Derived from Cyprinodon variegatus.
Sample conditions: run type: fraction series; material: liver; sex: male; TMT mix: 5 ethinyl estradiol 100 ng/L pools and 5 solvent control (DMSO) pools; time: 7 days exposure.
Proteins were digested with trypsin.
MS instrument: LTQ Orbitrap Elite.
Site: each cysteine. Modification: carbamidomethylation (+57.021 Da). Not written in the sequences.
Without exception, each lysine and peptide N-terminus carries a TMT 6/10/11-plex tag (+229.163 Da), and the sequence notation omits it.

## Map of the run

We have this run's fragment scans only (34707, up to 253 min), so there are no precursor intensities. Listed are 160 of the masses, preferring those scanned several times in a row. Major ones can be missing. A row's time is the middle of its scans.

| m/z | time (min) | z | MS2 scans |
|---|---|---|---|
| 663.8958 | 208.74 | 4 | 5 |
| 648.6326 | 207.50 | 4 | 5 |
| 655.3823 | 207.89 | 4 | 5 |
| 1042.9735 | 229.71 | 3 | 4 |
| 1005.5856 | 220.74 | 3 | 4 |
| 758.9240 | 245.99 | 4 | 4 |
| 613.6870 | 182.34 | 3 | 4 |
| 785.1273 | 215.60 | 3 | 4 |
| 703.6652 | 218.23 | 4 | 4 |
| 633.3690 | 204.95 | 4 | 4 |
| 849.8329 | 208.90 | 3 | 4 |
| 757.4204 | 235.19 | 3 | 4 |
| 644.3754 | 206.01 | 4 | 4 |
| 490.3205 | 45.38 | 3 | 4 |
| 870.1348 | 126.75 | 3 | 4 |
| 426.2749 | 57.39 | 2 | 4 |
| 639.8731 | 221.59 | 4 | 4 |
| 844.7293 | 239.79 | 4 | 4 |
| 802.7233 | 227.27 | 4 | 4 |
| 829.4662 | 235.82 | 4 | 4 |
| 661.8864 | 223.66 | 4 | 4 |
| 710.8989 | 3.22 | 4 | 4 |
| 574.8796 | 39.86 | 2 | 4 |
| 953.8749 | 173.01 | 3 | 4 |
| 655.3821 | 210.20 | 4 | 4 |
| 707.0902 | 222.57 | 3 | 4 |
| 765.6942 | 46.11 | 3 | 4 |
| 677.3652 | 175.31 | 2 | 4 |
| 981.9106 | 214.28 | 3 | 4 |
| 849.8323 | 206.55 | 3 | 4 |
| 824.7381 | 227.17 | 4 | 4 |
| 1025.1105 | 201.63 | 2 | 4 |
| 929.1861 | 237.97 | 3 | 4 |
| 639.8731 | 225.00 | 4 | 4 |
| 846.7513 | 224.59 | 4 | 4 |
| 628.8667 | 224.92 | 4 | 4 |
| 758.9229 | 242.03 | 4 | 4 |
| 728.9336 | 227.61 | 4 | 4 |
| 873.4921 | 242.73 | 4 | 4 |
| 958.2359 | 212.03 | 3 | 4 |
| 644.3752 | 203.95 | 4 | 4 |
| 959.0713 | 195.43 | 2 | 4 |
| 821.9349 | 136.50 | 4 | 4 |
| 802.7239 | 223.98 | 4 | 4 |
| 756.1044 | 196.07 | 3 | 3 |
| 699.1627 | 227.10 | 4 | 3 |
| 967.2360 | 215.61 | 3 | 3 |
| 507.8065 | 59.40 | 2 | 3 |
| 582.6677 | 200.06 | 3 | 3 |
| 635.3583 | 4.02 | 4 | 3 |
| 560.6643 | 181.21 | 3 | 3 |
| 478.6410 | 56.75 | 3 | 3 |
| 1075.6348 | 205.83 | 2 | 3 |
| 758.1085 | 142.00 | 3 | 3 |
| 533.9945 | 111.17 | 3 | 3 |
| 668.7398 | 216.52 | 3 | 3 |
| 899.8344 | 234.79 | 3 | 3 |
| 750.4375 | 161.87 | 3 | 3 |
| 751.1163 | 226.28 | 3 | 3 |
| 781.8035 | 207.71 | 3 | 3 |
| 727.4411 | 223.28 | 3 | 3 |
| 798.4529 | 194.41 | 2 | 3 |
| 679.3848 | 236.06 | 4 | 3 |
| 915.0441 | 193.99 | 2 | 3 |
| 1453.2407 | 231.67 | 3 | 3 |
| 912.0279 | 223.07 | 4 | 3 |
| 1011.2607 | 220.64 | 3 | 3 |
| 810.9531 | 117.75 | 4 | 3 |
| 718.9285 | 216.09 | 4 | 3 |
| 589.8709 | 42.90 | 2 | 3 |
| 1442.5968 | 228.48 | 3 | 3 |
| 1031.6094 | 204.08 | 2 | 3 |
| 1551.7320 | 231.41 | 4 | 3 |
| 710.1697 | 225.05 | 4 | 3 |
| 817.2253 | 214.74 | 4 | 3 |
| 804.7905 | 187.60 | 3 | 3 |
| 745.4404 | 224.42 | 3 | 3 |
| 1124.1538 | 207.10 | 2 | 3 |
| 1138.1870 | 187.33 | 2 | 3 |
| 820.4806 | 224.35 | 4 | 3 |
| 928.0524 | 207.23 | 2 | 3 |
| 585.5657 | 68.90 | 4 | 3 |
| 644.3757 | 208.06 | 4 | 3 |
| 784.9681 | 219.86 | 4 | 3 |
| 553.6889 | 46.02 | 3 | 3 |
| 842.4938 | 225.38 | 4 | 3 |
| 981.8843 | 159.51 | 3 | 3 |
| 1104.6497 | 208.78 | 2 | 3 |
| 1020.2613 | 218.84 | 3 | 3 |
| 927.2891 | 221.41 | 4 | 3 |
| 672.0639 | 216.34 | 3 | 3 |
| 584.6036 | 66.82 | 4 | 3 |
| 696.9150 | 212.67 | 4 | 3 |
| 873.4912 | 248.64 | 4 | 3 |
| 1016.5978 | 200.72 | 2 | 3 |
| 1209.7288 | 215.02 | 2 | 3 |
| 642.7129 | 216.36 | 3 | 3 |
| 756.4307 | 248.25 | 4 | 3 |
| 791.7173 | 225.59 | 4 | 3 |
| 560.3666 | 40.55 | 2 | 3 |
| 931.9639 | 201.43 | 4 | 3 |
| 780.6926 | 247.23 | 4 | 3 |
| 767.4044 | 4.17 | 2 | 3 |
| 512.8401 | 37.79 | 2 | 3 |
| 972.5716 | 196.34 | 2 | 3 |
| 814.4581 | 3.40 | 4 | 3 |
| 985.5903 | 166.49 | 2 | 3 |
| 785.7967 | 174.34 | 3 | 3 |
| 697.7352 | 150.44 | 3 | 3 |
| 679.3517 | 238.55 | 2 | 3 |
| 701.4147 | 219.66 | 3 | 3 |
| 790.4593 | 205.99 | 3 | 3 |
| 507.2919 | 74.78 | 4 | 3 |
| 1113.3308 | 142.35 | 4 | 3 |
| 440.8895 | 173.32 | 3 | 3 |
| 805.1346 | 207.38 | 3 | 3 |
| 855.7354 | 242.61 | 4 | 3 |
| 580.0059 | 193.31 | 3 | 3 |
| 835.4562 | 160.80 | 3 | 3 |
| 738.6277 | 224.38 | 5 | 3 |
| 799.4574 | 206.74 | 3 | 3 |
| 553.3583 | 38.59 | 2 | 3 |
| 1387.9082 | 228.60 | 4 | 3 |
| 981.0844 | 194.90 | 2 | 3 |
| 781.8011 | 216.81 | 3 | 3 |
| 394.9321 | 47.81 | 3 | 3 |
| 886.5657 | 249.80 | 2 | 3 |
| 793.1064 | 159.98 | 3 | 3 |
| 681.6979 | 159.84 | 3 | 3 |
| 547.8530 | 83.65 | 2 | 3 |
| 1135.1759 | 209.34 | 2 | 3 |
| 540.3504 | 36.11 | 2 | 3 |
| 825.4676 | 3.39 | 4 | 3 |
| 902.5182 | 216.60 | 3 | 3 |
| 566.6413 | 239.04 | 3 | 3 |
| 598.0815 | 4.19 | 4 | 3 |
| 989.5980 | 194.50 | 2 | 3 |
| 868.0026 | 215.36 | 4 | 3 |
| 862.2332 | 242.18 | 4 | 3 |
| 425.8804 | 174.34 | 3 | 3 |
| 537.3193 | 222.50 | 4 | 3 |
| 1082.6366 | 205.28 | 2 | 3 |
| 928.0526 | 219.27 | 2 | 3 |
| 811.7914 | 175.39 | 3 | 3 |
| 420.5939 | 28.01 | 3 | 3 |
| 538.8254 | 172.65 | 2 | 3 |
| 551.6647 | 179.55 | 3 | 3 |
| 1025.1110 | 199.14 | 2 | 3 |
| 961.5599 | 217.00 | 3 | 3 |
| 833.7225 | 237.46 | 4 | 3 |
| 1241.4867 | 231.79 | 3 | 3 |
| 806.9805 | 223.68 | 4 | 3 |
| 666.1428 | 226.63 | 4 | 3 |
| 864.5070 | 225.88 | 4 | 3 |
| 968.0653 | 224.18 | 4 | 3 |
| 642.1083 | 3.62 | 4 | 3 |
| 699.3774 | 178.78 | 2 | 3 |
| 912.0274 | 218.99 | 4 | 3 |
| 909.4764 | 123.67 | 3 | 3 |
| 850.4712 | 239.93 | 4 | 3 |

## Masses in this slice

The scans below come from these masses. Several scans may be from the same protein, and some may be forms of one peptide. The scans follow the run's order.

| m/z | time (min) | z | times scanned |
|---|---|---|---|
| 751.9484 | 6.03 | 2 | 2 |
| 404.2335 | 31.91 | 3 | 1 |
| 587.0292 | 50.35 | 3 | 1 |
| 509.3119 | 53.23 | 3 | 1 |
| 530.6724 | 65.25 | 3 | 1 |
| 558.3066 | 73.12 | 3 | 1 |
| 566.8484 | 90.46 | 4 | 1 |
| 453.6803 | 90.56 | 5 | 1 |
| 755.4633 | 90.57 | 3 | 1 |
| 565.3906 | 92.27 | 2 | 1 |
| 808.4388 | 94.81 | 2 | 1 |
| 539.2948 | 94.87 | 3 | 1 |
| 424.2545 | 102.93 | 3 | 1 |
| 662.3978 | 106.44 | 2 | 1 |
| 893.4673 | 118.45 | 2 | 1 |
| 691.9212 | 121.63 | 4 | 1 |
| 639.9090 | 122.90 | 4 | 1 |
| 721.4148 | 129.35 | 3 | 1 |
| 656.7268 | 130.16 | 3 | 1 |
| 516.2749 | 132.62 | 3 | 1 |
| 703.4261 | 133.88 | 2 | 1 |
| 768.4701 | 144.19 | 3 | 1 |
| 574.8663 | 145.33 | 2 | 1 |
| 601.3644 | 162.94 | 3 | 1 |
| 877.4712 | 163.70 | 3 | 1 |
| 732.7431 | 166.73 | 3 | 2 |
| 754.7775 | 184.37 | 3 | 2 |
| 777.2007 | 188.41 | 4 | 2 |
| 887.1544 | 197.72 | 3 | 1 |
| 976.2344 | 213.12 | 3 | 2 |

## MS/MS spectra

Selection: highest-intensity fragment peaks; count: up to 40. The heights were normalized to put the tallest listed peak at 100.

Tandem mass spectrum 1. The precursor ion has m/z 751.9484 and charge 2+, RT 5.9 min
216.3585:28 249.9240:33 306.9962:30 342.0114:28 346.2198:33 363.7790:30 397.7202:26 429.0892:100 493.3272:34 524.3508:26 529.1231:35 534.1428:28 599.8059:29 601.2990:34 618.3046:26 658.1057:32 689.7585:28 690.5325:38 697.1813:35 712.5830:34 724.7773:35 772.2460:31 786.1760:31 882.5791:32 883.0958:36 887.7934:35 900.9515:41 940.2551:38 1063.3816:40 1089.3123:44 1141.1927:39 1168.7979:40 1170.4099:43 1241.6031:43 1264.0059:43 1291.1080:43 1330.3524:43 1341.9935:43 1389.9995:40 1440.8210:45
Leading candidate: no reliable match

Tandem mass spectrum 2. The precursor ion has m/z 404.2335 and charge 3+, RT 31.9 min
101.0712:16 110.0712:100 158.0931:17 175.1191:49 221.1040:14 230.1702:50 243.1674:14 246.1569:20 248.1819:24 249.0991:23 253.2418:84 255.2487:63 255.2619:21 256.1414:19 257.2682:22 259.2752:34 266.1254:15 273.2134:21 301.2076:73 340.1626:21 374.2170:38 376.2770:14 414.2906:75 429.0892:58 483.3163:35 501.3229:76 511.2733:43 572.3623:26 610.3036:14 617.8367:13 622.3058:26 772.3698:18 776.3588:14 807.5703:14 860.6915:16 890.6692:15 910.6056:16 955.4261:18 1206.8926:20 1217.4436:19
Leading candidate: ALSAQHQAR
Match probability: 0.99
Other candidates: none close
Labelled peaks:
Q immonium: 101.0712
H immonium: 110.0712
y1-NH3: 158.0931
y1: 175.1191
whole tag: 230.1702
y2: 246.1569
y4(2+): 256.1414
int. QH: 266.1254
a1: 273.2134
b1: 301.2076
y3: 374.2170
b2: 414.2906
b3-H2O: 483.3163
b3: 501.3229
y4: 511.2733
b4: 572.3623
y5-NH3: 622.3058

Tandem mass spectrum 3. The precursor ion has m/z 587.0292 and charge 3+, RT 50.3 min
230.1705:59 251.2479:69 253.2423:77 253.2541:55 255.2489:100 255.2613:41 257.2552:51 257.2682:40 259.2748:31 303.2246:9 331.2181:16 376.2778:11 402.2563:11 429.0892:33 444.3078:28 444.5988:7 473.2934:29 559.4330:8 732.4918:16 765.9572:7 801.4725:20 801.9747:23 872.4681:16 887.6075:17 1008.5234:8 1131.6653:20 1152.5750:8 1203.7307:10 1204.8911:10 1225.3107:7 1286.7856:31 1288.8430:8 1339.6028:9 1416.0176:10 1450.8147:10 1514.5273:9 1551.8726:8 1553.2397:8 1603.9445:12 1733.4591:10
Leading candidate: TAAPSTNPGKK
Match probability: 0.75
Other candidates: anything else (prob. 0.25)
Labelled peaks:
whole tag: 230.1705
a1: 303.2246
b1: 331.2181
y1: 376.2778
b2: 402.2563
y4(2+): 444.3078
b3: 473.2934
b7: 872.4681
y4: 887.6075
b9-H2O: 1008.5234
y8: 1286.7856

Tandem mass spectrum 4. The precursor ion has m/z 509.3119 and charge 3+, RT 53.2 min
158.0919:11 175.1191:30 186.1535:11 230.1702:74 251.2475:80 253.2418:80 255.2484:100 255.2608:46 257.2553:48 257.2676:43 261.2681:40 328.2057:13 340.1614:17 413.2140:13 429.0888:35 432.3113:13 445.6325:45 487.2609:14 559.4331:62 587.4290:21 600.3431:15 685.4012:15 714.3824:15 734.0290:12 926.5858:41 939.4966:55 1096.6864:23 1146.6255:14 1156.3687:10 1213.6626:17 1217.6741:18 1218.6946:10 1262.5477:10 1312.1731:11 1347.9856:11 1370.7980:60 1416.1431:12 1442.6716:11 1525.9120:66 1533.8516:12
Leading candidate: KPQNLGPSAR
Match probability: 0.99
Other candidates: none close
Labelled peaks:
y1-NH3: 158.0919
y1: 175.1191
whole tag: 230.1702
int. PQN: 340.1614
y4-NH3: 413.2140
y5: 487.2609
a1: 559.4331
b1: 587.4290
y6: 600.3431
y7: 714.3824
b4: 926.5858
y9: 939.4966
b6: 1096.6864
precursor: 1525.9120

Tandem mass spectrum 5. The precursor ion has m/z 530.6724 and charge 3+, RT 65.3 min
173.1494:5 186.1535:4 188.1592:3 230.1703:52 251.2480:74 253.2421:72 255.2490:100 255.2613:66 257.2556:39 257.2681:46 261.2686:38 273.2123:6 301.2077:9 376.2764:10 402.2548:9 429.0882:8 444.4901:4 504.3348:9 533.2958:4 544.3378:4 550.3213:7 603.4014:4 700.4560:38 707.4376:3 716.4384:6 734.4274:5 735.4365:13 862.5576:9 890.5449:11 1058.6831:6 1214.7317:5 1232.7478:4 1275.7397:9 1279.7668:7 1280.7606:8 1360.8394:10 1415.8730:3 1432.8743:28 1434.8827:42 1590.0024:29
Leading candidate: ATMKPVQK
Match probability: 0.90
Other candidates: none close
Labelled peaks:
whole tag: 230.1703
a1: 273.2123
b1: 301.2077
y1: 376.2764
b2: 402.2548
y2: 504.3348
b3: 533.2958
y3: 603.4014
y4: 700.4560
b7: 1214.7317
precursor: 1590.0024

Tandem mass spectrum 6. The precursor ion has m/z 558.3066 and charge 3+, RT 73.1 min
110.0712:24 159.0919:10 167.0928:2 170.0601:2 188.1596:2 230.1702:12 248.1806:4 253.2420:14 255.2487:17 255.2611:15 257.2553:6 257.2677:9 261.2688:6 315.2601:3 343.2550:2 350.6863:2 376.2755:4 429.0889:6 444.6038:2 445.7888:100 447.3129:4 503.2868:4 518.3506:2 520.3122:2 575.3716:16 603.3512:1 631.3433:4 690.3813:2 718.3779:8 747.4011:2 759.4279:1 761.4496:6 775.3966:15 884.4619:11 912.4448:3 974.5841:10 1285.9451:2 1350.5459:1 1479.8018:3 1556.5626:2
Leading candidate: LCQSGHWGAAK
Match probability: 0.99
Other candidates: none close
Labelled peaks:
H immonium: 110.0712
W immonium: 159.0919
whole tag: 230.1702
a1: 315.2601
b1: 343.2550
y1: 376.2755
y2: 447.3129
b2: 503.2868
y3: 518.3506
y4: 575.3716
a3: 603.3512
b3: 631.3433
a4: 690.3813
b4: 718.3779
a5: 747.4011
y5: 761.4496
b5: 775.3966

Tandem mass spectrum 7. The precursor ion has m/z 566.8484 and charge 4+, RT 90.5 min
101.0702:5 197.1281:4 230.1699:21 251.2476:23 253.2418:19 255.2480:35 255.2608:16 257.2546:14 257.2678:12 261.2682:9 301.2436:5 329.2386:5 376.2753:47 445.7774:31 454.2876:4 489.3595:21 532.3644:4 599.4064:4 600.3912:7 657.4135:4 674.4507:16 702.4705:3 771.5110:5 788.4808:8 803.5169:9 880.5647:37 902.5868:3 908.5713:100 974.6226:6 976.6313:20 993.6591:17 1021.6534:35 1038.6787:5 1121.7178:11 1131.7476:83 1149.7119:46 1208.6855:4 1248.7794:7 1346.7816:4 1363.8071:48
Leading candidate: SKPHIQVDIGGGQIK
Match probability: 0.99
Other candidates: none close
Labelled peaks:
Q immonium: 101.0702
whole tag: 230.1699
y1: 376.2753
y2: 489.3595
y3-H2O: 599.4064
y3-NH3: 600.3912
y4-NH3: 657.4135
b3: 771.5110
y6: 788.4808
b4: 908.5713
a5: 993.6591
b5: 1021.6534
a6: 1121.7178
b6: 1149.7119
b7: 1248.7794
b8-NH3: 1346.7816
b8: 1363.8071

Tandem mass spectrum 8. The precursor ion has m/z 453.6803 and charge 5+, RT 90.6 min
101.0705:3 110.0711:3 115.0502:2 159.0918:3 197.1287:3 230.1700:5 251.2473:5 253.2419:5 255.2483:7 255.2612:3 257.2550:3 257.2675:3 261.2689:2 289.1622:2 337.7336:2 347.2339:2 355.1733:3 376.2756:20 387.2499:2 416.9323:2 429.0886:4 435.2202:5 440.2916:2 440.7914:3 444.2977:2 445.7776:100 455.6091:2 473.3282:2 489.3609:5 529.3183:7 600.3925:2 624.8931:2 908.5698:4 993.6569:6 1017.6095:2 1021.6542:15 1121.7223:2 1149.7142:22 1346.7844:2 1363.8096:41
Same neutral mass as scan 7, at another charge and at about the same time. Recurring here: scan 7's b4, b5, b6, b8, y1 and y2.
Leading candidate: SKPHIQVDIGGGQIK
Match probability: 0.99
Other candidates: none close
Labelled peaks:
Q immonium: 101.0705
H immonium: 110.0711
int. GG: 115.0502
whole tag: 230.1700
b2(2+): 337.7336
y1: 376.2756
b7(3+): 416.9323
y2: 489.3609
y3-NH3: 600.3925
b7(2+): 624.8931
b4: 908.5698
a5: 993.6569
b5: 1021.6542
a6: 1121.7223
b6: 1149.7142
b8-NH3: 1346.7844
b8: 1363.8096

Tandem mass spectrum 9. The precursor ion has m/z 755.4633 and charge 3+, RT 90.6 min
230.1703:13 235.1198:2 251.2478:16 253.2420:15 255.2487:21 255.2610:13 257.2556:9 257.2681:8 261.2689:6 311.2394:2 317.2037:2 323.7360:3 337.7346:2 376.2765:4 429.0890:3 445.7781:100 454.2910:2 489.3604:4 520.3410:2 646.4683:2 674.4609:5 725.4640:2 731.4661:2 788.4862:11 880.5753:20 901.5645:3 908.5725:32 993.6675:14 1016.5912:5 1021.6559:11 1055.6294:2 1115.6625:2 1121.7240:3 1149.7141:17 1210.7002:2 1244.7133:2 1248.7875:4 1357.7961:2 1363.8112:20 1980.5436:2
Same neutral mass as scan 8, in a different charge state and at about the same time. Shared peaks include scan 8's b2(2+), b4, b5, b6, b8, y1 and y2.
Leading candidate: SKPHIQVDIGGGQIK
Match probability: 0.99
Other candidates: none close
Labelled peaks:
whole tag: 230.1703
int. PH: 235.1198
b1: 317.2037
b2(2+): 337.7346
y1: 376.2765
y2: 489.3604
a2: 646.4683
b2: 674.4609
y5: 731.4661
y6: 788.4862
a4: 880.5753
y7: 901.5645
b4: 908.5725
a5: 993.6675
y8: 1016.5912
b5: 1021.6559
y9: 1115.6625
a6: 1121.7240
b6: 1149.7141
b7: 1248.7875
b8: 1363.8112

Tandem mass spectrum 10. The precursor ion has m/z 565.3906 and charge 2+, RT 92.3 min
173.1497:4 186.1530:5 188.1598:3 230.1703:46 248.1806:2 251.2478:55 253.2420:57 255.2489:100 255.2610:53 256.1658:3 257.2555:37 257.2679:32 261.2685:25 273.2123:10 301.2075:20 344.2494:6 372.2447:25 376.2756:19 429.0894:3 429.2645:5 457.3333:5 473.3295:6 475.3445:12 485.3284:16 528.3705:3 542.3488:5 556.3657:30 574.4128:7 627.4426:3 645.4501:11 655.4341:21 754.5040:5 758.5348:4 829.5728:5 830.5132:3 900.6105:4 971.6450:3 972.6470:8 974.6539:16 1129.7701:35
Leading candidate: AALAVVK
Match probability: 0.99
Other candidates: none close
Labelled peaks:
whole tag: 230.1703
int. ALA: 256.1658
a1: 273.2123
b1: 301.2075
a2: 344.2494
b2: 372.2447
y1: 376.2756
a3: 457.3333
y2: 475.3445
b3: 485.3284
a4: 528.3705
b4: 556.3657
y3: 574.4128
y4-H2O: 627.4426
y4: 645.4501
b5: 655.4341
b6: 754.5040
y5: 758.5348
y6: 829.5728
precursor: 1129.7701

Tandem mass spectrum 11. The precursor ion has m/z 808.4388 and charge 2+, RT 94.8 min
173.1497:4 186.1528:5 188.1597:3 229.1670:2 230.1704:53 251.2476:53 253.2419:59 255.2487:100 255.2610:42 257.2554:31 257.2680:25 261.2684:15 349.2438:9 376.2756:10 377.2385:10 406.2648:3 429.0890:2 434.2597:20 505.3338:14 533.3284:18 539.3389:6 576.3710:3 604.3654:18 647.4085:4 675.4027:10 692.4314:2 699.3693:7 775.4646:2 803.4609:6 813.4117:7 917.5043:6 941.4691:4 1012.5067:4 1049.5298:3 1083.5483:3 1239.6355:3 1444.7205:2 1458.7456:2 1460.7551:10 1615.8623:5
Leading candidate: FGVAAQNCYK
Match probability: 0.99
Other candidates: none close
Labelled peaks:
whole tag: 230.1704
a1: 349.2438
y1: 376.2756
b1: 377.2385
a2: 406.2648
b2: 434.2597
a3: 505.3338
b3: 533.3284
y2: 539.3389
a4: 576.3710
b4: 604.3654
a5: 647.4085
b5: 675.4027
y3: 699.3693
a6: 775.4646
b6: 803.4609
y4: 813.4117
b7: 917.5043
y5: 941.4691
y6: 1012.5067
y7: 1083.5483
y9: 1239.6355
precursor: 1615.8623

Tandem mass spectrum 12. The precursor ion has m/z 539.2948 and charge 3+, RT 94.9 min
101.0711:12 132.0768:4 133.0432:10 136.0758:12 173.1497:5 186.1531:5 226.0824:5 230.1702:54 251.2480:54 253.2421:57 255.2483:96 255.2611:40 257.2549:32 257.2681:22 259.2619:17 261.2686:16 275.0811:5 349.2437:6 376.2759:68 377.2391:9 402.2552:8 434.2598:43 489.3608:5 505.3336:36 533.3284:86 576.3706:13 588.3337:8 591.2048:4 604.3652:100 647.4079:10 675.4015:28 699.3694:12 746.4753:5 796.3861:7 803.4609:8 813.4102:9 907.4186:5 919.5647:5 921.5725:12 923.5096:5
The same neutral mass as scan 11, at another charge and at about the same time. Recurring here: that scan's b2, b3, b4, b5, b6, y1, y3 and y4.
Leading candidate: FGVAAQNCYK
Match probability: 0.99
Other candidates: none close
Labelled peaks:
Q immonium: 101.0711
C(cam) immonium: 133.0432
Y immonium: 136.0758
whole tag: 230.1702
int. NC: 275.0811
a1: 349.2437
y1: 376.2759
b1: 377.2391
b2: 434.2598
a3: 505.3336
b3: 533.3284
a4: 576.3706
b4: 604.3652
a5: 647.4079
b5: 675.4015
y3: 699.3694
y4-NH3: 796.3861
b6: 803.4609
y4: 813.4102

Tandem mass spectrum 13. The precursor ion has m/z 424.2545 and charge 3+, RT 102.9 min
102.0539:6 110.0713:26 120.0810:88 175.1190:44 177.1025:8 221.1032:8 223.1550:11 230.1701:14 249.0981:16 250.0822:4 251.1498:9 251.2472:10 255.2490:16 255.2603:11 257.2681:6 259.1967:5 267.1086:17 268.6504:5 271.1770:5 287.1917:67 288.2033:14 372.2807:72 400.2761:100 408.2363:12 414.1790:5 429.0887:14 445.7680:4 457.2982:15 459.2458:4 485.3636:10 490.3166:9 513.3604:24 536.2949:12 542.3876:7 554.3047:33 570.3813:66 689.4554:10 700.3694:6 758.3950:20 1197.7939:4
Leading candidate: GLLGFEHLR
Match probability: 0.95
Other candidates: none close
Labelled peaks:
E immonium: 102.0539
H immonium: 110.0713
F immonium: 120.0810
y1: 175.1190
int. HL-CO: 223.1550
whole tag: 230.1701
int. EH-H2O: 249.0981
int. HL: 251.1498
a1: 259.1967
int. EH: 267.1086
y4-H2O(2+): 268.6504
y2-NH3: 271.1770
b1: 287.1917
y2: 288.2033
a2: 372.2807
b2: 400.2761
y3-NH3: 408.2363
int. FEH: 414.1790
a3: 485.3636
b3: 513.3604
y4-H2O: 536.2949
a4: 542.3876
y4: 554.3047
b4: 570.3813
y6: 758.3950

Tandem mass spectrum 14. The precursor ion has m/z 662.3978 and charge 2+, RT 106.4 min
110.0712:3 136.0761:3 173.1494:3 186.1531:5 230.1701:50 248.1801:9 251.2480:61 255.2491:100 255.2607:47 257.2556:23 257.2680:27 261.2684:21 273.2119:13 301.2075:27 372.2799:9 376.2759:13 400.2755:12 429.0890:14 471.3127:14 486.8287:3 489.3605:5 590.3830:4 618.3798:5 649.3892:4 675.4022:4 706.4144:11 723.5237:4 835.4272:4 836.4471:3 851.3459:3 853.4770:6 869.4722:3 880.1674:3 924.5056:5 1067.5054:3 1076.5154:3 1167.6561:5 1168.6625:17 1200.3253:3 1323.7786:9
Leading candidate: AVAFGCIK
Match probability: 0.99
Other candidates: none close
Labelled peaks:
whole tag: 230.1701
a1: 273.2119
b1: 301.2075
a2: 372.2799
y1: 376.2759
b2: 400.2755
b3: 471.3127
y2: 489.3605
a4: 590.3830
b4: 618.3798
y3: 649.3892
b5: 675.4022
y4: 706.4144
b6: 835.4272
y5-NH3: 836.4471
y5: 853.4770
precursor: 1323.7786

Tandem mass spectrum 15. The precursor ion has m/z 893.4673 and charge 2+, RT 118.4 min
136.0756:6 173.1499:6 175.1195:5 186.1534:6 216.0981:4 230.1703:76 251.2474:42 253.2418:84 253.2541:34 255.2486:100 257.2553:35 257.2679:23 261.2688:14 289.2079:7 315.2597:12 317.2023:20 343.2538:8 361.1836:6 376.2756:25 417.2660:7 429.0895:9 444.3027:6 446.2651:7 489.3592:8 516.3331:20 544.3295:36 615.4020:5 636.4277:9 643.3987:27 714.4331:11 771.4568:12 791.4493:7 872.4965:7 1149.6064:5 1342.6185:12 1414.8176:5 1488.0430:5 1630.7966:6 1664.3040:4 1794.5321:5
Leading candidate: ITPSYVAFTSEGER
Match probability: 0.90
Other candidates: none close
Labelled peaks:
Y immonium: 136.0756
y1: 175.1195
whole tag: 230.1703
a1: 315.2597
b1: 343.2538
y3: 361.1836
b2: 444.3027
b5: 791.4493
y12: 1342.6185

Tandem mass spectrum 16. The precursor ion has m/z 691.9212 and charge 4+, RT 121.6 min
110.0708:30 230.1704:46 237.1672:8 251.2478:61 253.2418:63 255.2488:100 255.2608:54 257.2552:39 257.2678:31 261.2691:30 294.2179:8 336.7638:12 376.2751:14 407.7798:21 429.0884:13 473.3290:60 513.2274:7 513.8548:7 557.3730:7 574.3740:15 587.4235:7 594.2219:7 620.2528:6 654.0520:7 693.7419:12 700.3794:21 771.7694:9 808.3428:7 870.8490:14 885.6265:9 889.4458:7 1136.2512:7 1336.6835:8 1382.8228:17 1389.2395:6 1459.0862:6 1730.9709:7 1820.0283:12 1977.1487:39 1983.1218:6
Leading candidate: KLNVISKDEFDTLTPK
Match probability: 0.99
Other candidates: none close
Labelled peaks:
whole tag: 230.1704
y2(2+): 237.1672
b1(2+): 294.2179
y1: 376.2751
b3(2+): 407.7798
y2: 473.3290
b5(2+): 513.8548
b6(2+): 557.3730
y3: 574.3740
b1: 587.4235
precursor(2+): 1382.8228
b11: 1977.1487

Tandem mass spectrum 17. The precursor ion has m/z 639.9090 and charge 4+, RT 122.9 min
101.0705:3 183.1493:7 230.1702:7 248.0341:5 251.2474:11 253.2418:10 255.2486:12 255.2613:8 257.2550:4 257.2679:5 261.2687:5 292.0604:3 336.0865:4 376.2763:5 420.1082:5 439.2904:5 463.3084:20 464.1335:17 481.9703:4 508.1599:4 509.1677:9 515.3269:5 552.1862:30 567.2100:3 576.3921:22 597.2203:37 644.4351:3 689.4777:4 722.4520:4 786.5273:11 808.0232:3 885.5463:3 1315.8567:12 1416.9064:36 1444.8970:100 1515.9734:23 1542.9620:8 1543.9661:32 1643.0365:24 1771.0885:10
Leading candidate: KKELEEVVQPIISK
Match probability: 0.99
Other candidates: none close
Labelled peaks:
Q immonium: 101.0705
whole tag: 230.1702
y1: 376.2763
b5(3+): 439.2904
y2: 463.3084
b7(3+): 515.3269
y3: 576.3921
y4: 689.4777
y5: 786.5273
b5: 1315.8567
a6: 1416.9064
b6: 1444.8970
a7: 1515.9734
b7: 1543.9661
b8: 1643.0365
b9: 1771.0885

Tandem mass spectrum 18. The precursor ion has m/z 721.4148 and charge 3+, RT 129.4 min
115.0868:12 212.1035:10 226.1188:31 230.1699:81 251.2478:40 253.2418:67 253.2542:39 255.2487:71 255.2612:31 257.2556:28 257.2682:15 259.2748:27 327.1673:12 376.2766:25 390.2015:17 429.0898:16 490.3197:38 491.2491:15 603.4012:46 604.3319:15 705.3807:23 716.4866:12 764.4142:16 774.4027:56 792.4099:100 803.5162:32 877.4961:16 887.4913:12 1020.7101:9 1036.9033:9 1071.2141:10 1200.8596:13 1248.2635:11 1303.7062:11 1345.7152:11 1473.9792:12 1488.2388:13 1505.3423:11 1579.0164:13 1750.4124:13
Leading candidate: CTLTSIPQTQSLLNK
Match probability: 0.99
Other candidates: none close
Labelled peaks:
whole tag: 230.1699
int. PQT: 327.1673
y1: 376.2766
b1: 390.2015
y2: 490.3197
b2: 491.2491
y3: 603.4012
b3: 604.3319
b4: 705.3807
y4: 716.4866
a5: 764.4142
b5-H2O: 774.4027
b5: 792.4099
y5: 803.5162
b6-H2O: 887.4913

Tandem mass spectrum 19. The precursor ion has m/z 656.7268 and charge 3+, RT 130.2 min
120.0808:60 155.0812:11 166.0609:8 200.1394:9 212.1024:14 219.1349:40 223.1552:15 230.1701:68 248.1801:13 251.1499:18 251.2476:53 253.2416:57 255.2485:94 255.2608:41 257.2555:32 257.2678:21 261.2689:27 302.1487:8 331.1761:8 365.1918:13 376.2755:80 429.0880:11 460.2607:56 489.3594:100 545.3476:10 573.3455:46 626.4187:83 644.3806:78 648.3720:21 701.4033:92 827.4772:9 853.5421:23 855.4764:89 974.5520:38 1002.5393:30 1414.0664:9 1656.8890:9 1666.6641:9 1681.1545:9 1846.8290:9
Leading candidate: TEIAGPGFINIHLK
Match probability: 0.99
Other candidates: none close
Labelled peaks:
F immonium: 120.0808
int. GP: 155.0812
int. GPG: 212.1024
int. IH-CO: 223.1552
whole tag: 230.1701
int. IH: 251.1499
int. PGF: 302.1487
int. NIH: 365.1918
y1: 376.2755
b2: 460.2607
y2: 489.3594
a3: 545.3476
b3: 573.3455
y3: 626.4187
b4: 644.3806
b5: 701.4033
a7: 827.4772
y5: 853.5421
b7: 855.4764
a8: 974.5520
b8: 1002.5393

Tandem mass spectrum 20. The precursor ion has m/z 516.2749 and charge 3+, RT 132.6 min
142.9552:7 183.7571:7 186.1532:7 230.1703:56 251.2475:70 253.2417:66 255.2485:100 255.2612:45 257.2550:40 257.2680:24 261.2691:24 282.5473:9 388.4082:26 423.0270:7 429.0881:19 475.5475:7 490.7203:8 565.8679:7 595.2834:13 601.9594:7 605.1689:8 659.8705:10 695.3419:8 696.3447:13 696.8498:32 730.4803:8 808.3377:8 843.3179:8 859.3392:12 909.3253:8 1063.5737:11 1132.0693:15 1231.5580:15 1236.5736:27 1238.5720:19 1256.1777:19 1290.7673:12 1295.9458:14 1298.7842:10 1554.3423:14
Leading candidate: no reliable match

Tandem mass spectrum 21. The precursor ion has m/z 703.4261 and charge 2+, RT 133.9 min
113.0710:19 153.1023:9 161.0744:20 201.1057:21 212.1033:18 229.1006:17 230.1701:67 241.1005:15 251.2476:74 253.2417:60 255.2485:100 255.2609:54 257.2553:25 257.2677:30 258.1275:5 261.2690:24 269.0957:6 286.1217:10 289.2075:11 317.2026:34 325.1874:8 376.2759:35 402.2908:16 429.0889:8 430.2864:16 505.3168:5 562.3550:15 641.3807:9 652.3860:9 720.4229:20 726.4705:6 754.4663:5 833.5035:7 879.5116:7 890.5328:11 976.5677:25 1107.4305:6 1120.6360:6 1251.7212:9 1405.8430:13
Leading candidate: SLPNLFEK
Match probability: 0.99
Other candidates: none close
Labelled peaks:
whole tag: 230.1701
a1: 289.2075
b1: 317.2026
int. LPN: 325.1874
y1: 376.2759
a2: 402.2908
b2: 430.2864
y2: 505.3168
b4: 641.3807
y3: 652.3860
a5: 726.4705
b5: 754.4663
y5: 879.5116
y6: 976.5677
precursor: 1405.8430

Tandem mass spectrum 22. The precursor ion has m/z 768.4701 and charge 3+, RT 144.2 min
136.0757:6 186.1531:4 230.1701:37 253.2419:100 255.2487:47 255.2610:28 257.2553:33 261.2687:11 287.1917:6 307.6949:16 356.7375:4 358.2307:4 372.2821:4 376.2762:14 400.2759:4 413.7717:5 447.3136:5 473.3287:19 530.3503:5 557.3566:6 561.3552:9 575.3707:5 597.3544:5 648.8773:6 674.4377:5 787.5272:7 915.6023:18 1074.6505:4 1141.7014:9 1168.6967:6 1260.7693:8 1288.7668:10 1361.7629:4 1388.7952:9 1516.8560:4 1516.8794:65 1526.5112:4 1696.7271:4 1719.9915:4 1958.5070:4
Leading candidate: GASLKPEFIDIINAK
Match probability: 0.99
Other candidates: none close
Labelled peaks:
whole tag: 230.1701
b1: 287.1917
b2: 358.2307
y1: 376.2762
y2: 447.3136
y3: 561.3552
y4: 674.4377
y5: 787.5272
b5: 915.6023
b7: 1141.7014
a8: 1260.7693
b8: 1288.7668
y10: 1388.7952
b10: 1516.8794

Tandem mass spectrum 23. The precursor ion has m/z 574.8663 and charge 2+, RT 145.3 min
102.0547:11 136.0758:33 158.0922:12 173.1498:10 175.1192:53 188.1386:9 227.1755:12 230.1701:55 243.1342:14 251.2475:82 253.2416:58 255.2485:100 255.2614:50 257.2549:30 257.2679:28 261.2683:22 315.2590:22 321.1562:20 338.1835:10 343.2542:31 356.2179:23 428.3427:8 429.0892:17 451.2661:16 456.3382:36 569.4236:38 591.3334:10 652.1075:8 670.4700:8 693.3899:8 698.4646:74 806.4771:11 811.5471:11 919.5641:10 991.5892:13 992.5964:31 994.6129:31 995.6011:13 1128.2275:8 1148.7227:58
Leading candidate: LLLELYR
Match probability: 0.99
Other candidates: none close
Labelled peaks:
E immonium: 102.0547
Y immonium: 136.0758
y1-NH3: 158.0922
y1: 175.1192
whole tag: 230.1701
a1: 315.2590
y2-NH3: 321.1562
y2: 338.1835
b1: 343.2542
int. LLE: 356.2179
a2: 428.3427
y3: 451.2661
b2: 456.3382
b3: 569.4236
a4: 670.4700
y5: 693.3899
b4: 698.4646
y6: 806.4771
b5: 811.5471
precursor: 1148.7227

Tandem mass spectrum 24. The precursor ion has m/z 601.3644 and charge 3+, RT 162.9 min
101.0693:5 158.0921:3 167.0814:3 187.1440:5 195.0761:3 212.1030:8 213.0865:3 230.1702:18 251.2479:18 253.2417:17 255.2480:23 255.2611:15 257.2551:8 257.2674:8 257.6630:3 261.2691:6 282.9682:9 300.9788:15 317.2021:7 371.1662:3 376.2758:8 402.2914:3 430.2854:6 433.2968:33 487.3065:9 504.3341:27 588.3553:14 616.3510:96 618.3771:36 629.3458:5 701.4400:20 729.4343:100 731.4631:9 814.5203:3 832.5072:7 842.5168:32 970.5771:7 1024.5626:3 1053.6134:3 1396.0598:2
Leading candidate: SLGELIQTLNAGK
Match probability: 0.99
Other candidates: none close
Labelled peaks:
Q immonium: 101.0693
whole tag: 230.1702
b1: 317.2021
y1: 376.2758
a2: 402.2914
b2: 430.2854
y2: 433.2968
b3: 487.3065
y3: 504.3341
a4: 588.3553
b4: 616.3510
y4: 618.3771
a5: 701.4400
b5: 729.4343
y5: 731.4631
a6: 814.5203
y6: 832.5072
b6: 842.5168
b7: 970.5771
b8-H2O: 1053.6134

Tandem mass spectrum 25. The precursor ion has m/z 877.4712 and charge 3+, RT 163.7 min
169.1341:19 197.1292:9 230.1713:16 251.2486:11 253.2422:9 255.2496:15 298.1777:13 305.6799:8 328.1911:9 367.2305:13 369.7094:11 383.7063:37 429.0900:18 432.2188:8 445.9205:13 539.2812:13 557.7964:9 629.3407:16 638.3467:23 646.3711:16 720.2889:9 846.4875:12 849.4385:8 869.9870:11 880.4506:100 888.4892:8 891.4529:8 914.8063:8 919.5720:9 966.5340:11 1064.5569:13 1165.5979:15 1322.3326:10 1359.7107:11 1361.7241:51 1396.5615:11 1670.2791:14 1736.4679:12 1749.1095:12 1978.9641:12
Leading candidate: HN(deam)GVQNLYIPVTMSSIPVFQR
Match probability: 0.95
Other candidates: none close
Labelled peaks:
int. PV-CO: 169.1341
int. PV: 197.1292
whole tag: 230.1713
int. PVT: 298.1777
b1: 367.2305
b5(2+): 383.7063
b6-NH3(2+): 432.2188
b3: 539.2812
y5-NH3: 629.3407
b4: 638.3467
y5: 646.3711
y7: 846.4875
b13(2+): 849.4385
b6: 880.4506
y9: 1064.5569
y10: 1165.5979
y12: 1361.7241

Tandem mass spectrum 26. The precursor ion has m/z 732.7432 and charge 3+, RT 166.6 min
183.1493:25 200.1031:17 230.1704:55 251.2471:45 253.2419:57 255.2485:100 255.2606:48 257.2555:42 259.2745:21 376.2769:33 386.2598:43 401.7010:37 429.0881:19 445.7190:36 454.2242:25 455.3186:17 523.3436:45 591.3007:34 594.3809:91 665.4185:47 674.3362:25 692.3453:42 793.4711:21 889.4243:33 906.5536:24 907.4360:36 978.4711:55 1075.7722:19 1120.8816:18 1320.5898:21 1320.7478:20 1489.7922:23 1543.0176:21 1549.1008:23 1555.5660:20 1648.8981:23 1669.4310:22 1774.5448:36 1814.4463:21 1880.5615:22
Leading candidate: TMETQSALGAALQAAFK
Match probability: 0.99
Other candidates: none close
Labelled peaks:
int. GAA: 200.1031
whole tag: 230.1704
y1: 376.2769
y2: 523.3436
b3: 591.3007
y3: 594.3809
y4: 665.4185
b4-H2O: 674.3362
b4: 692.3453
y5: 793.4711
b6-H2O: 889.4243
y6: 906.5536
b6: 907.4360
b7: 978.4711

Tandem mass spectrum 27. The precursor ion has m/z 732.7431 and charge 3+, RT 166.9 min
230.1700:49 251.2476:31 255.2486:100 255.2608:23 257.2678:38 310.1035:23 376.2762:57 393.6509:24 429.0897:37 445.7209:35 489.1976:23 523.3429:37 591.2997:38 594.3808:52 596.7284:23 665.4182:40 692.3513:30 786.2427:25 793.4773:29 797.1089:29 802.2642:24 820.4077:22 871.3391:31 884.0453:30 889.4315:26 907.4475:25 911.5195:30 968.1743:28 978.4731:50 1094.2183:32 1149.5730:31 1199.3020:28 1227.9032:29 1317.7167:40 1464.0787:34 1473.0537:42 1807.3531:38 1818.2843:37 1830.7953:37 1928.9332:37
Same precursor as scan 26 and at about the same time. The peaks in common include that scan's b4, b6, b7, y1, y2, y3, y4 and y5.
Leading candidate: TMETQSALGAALQAAFK
Match probability: 0.99
Other candidates: none close
Labelled peaks:
whole tag: 230.1700
y1: 376.2762
y2: 523.3429
b3: 591.2997
y3: 594.3808
y4: 665.4182
b4: 692.3513
y5: 793.4773
b5: 820.4077
b6-H2O: 889.4315
b6: 907.4475
b7: 978.4731

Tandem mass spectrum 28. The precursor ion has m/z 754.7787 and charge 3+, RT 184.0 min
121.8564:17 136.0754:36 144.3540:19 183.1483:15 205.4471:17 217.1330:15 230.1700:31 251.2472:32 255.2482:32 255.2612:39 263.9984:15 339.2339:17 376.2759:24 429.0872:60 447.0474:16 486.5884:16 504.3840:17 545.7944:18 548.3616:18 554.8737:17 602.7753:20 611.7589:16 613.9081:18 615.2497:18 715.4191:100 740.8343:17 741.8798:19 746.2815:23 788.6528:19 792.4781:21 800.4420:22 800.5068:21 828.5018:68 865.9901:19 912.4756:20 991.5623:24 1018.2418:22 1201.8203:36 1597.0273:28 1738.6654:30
Leading candidate: LDLSGIYPPIATPFTAK
Match probability: 0.90
Other candidates: none close
Labelled peaks:
Y immonium: 136.0754
whole tag: 230.1700
y1: 376.2759
y3: 548.3616
b5: 715.4191
y5: 792.4781
a6: 800.5068
b6: 828.5018
b7: 991.5623

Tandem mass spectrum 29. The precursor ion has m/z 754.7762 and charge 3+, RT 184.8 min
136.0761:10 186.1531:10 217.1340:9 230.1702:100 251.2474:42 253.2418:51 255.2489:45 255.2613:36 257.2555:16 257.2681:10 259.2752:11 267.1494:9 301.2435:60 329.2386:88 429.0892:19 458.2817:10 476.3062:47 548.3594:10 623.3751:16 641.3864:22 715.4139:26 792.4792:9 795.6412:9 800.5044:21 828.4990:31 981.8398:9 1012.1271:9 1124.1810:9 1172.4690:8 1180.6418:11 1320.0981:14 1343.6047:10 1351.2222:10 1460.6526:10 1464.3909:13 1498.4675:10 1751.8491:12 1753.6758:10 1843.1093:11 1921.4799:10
The same precursor as scan 28. Shared peaks include that scan's b5, b6, y3 and y5.
Leading candidate: LDLSGIYPPIATPFTAK
Match probability: 0.90
Other candidates: none close
Labelled peaks:
Y immonium: 136.0761
whole tag: 230.1702
b2: 458.2817
y3: 548.3594
b5: 715.4139
y5: 792.4792
a6: 800.5044
b6: 828.4990

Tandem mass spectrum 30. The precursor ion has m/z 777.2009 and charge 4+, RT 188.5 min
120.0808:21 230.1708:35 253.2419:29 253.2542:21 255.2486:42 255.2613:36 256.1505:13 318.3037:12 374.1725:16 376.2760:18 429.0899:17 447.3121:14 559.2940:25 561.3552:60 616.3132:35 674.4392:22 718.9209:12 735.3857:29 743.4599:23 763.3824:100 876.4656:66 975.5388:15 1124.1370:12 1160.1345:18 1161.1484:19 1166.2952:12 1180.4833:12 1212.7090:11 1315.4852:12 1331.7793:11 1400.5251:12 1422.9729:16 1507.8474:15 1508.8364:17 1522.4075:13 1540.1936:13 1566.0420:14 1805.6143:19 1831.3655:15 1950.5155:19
Relative to scan 22, the neutral mass is about 802.39 Da heavier. The peaks in common include that scan's y1, y2, y3 and y4.
Leading candidate: DVDGFLVGGASLKPEFIDIINAK
Match probability: 0.99
Other candidates: none close
Labelled peaks:
F immonium: 120.0808
whole tag: 230.1708
int. PEF: 374.1725
y1: 376.2760
y2: 447.3121
b3: 559.2940
y3: 561.3552
b4: 616.3132
y4: 674.4392
a5: 735.3857
b5: 763.3824
b6: 876.4656
b7: 975.5388
b18(2+): 1160.1345

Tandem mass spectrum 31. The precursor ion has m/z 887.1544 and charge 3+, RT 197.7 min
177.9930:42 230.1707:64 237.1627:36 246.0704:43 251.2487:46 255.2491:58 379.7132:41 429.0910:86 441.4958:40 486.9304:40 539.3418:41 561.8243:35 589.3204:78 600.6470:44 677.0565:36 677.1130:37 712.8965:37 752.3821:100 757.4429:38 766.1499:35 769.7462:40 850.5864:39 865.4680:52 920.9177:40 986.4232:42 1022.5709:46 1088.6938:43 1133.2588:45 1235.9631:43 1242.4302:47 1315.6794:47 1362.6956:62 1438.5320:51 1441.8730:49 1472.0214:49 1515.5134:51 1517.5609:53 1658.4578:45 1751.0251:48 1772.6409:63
Leading candidate: FPDYLTVSPPISDLQAFYK
Match probability: 0.70
Other candidates: anything else (prob. 0.30)
Labelled peaks:
whole tag: 230.1707
y2: 539.3418
b3: 589.3204
b4: 752.3821
y4: 757.4429
b5: 865.4680

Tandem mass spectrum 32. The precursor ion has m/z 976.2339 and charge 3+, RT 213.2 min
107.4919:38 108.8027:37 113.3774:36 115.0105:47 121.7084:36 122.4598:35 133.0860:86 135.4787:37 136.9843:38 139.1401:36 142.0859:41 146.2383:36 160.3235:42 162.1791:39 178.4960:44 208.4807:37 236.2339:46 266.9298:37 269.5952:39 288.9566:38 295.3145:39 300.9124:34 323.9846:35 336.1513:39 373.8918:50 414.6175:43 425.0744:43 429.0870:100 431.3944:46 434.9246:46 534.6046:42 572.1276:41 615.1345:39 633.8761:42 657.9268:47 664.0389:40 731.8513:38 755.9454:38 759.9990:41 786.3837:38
Leading candidate: unassigned

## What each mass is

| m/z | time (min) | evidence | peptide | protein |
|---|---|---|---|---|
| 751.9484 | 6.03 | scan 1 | unknown | - |
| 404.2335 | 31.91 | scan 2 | ALSAQHQAR | Endoplasmic reticulum chaperone BIP (A0A3Q2EDD4) |
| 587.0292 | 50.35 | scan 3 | TAAPSTNPGKK (uncertain) | La ribonucleoprotein 1B (A0A3Q2DRC5), if the peptide is right |
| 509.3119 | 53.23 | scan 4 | KPQNLGPSAR | Arginine--tRNA ligase, cytoplasmic (A0A3Q2DE16) |
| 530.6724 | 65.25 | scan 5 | ATMKPVQK | Endoplasmic reticulum chaperone BIP (A0A3Q2EDD4) |
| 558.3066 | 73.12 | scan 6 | LCQSGHWGAAK | 4-hydroxy-2-oxoglutarate aldolase, mitochondrial (A0A3Q2CAN0) |
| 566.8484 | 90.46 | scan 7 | SKPHIQVDIGGGQIK | Endoplasmic reticulum chaperone BIP (A0A3Q2EDD4) |
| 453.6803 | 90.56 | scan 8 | SKPHIQVDIGGGQIK | Endoplasmic reticulum chaperone BIP (A0A3Q2EDD4) |
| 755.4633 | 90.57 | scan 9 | SKPHIQVDIGGGQIK | Endoplasmic reticulum chaperone BIP (A0A3Q2EDD4) |
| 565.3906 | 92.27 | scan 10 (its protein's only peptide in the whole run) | AALAVVK | Peroxisomal membrane protein 4 (A0A3Q2EC69) (rests on one peptide) |
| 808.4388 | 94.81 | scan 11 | FGVAAQNCYK | Triosephosphate isomerase (A0A3Q2DJX4) |
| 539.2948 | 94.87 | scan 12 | FGVAAQNCYK | Triosephosphate isomerase (A0A3Q2DJX4) |
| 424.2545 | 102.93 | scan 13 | GLLGFEHLR | Neutral alpha-glucosidase AB (A0A3Q2CWG7) |
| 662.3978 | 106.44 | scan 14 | AVAFGCIK | Arginine--tRNA ligase, cytoplasmic (A0A3Q2DE16) |
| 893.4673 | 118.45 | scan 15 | ITPSYVAFTSEGER | Endoplasmic reticulum chaperone BIP (A0A3Q2EDD4) |
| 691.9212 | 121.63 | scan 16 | KLNVISKDEFDTLTPK | La ribonucleoprotein 1B (A0A3Q2DRC5) |
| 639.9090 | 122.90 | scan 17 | KKELEEVVQPIISK | Endoplasmic reticulum chaperone BIP (A0A3Q2EDD4) |
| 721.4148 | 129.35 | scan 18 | CTLTSIPQTQSLLNK | SEC24 homolog A, COPII coat complex component (A0A3Q2DK76) |
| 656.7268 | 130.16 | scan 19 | TEIAGPGFINIHLK | Arginine--tRNA ligase, cytoplasmic (A0A3Q2DE16) |
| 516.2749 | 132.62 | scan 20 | unknown | - |
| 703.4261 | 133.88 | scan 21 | SLPNLFEK | SEC24 homolog A, COPII coat complex component (A0A3Q2DK76) |
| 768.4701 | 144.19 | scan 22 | GASLKPEFIDIINAK | Triosephosphate isomerase (A0A3Q2DJX4) |
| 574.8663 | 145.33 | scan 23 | LLLELYR | Neutral alpha-glucosidase AB (A0A3Q2CWG7) |
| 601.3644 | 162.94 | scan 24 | SLGELIQTLNAGK | Triosephosphate isomerase (A0A3Q2DJX4) |
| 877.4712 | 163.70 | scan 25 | HN(deam)GVQNLYIPVTMSSIPVFQR | Neutral alpha-glucosidase AB (A0A3Q2CWG7) |
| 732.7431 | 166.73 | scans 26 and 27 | TMETQSALGAALQAAFK | SEC24 homolog A, COPII coat complex component (A0A3Q2DK76) |
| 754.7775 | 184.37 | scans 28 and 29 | LDLSGIYPPIATPFTAK | 4-hydroxy-2-oxoglutarate aldolase, mitochondrial (A0A3Q2CAN0) |
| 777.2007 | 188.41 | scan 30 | DVDGFLVGGASLKPEFIDIINAK | Triosephosphate isomerase (A0A3Q2DJX4) |
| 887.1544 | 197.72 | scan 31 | FPDYLTVSPPISDLQAFYK (uncertain) | Arginine--tRNA ligase, cytoplasmic (A0A3Q2DE16), if the peptide is right |
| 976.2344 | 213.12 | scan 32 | unknown | - |

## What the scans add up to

- Scans 2, 5, 7, 8, 9, 15 and 17: 5 peptides of Endoplasmic reticulum chaperone BIP (A0A3Q2EDD4). These scans cover residues 59-72, 122-136, 296-304, 335-342 and 618-631 of its 652 residues.
- Scans 4, 14 and 19: 3 peptides of Arginine--tRNA ligase, cytoplasmic (A0A3Q2DE16). These scans cover residues 31-40, 154-167 and 497-504 of its 660 residues. Scan 31 may belong here too.
- Scans 6, 28 and 29: 2 peptides of 4-hydroxy-2-oxoglutarate aldolase, mitochondrial (A0A3Q2CAN0). These scans cover residues 35-51 and 250-260 of its 321 residues.
- Scans 11, 12, 22, 24 and 30: 4 peptides of Triosephosphate isomerase (A0A3Q2DJX4). These scans cover residues 19-31, 58-67 and 224-246 of its 247 residues.
- Scans 13, 23 and 25: 3 peptides of Neutral alpha-glucosidase AB (A0A3Q2CWG7). These scans cover residues 80-86, 167-175 and 793-813 of its 951 residues.
- Scans 18, 21, 26 and 27: 3 peptides of SEC24 homolog A, COPII coat complex component (A0A3Q2DK76). These scans cover residues 441-455 and 654-678 of its 1147 residues.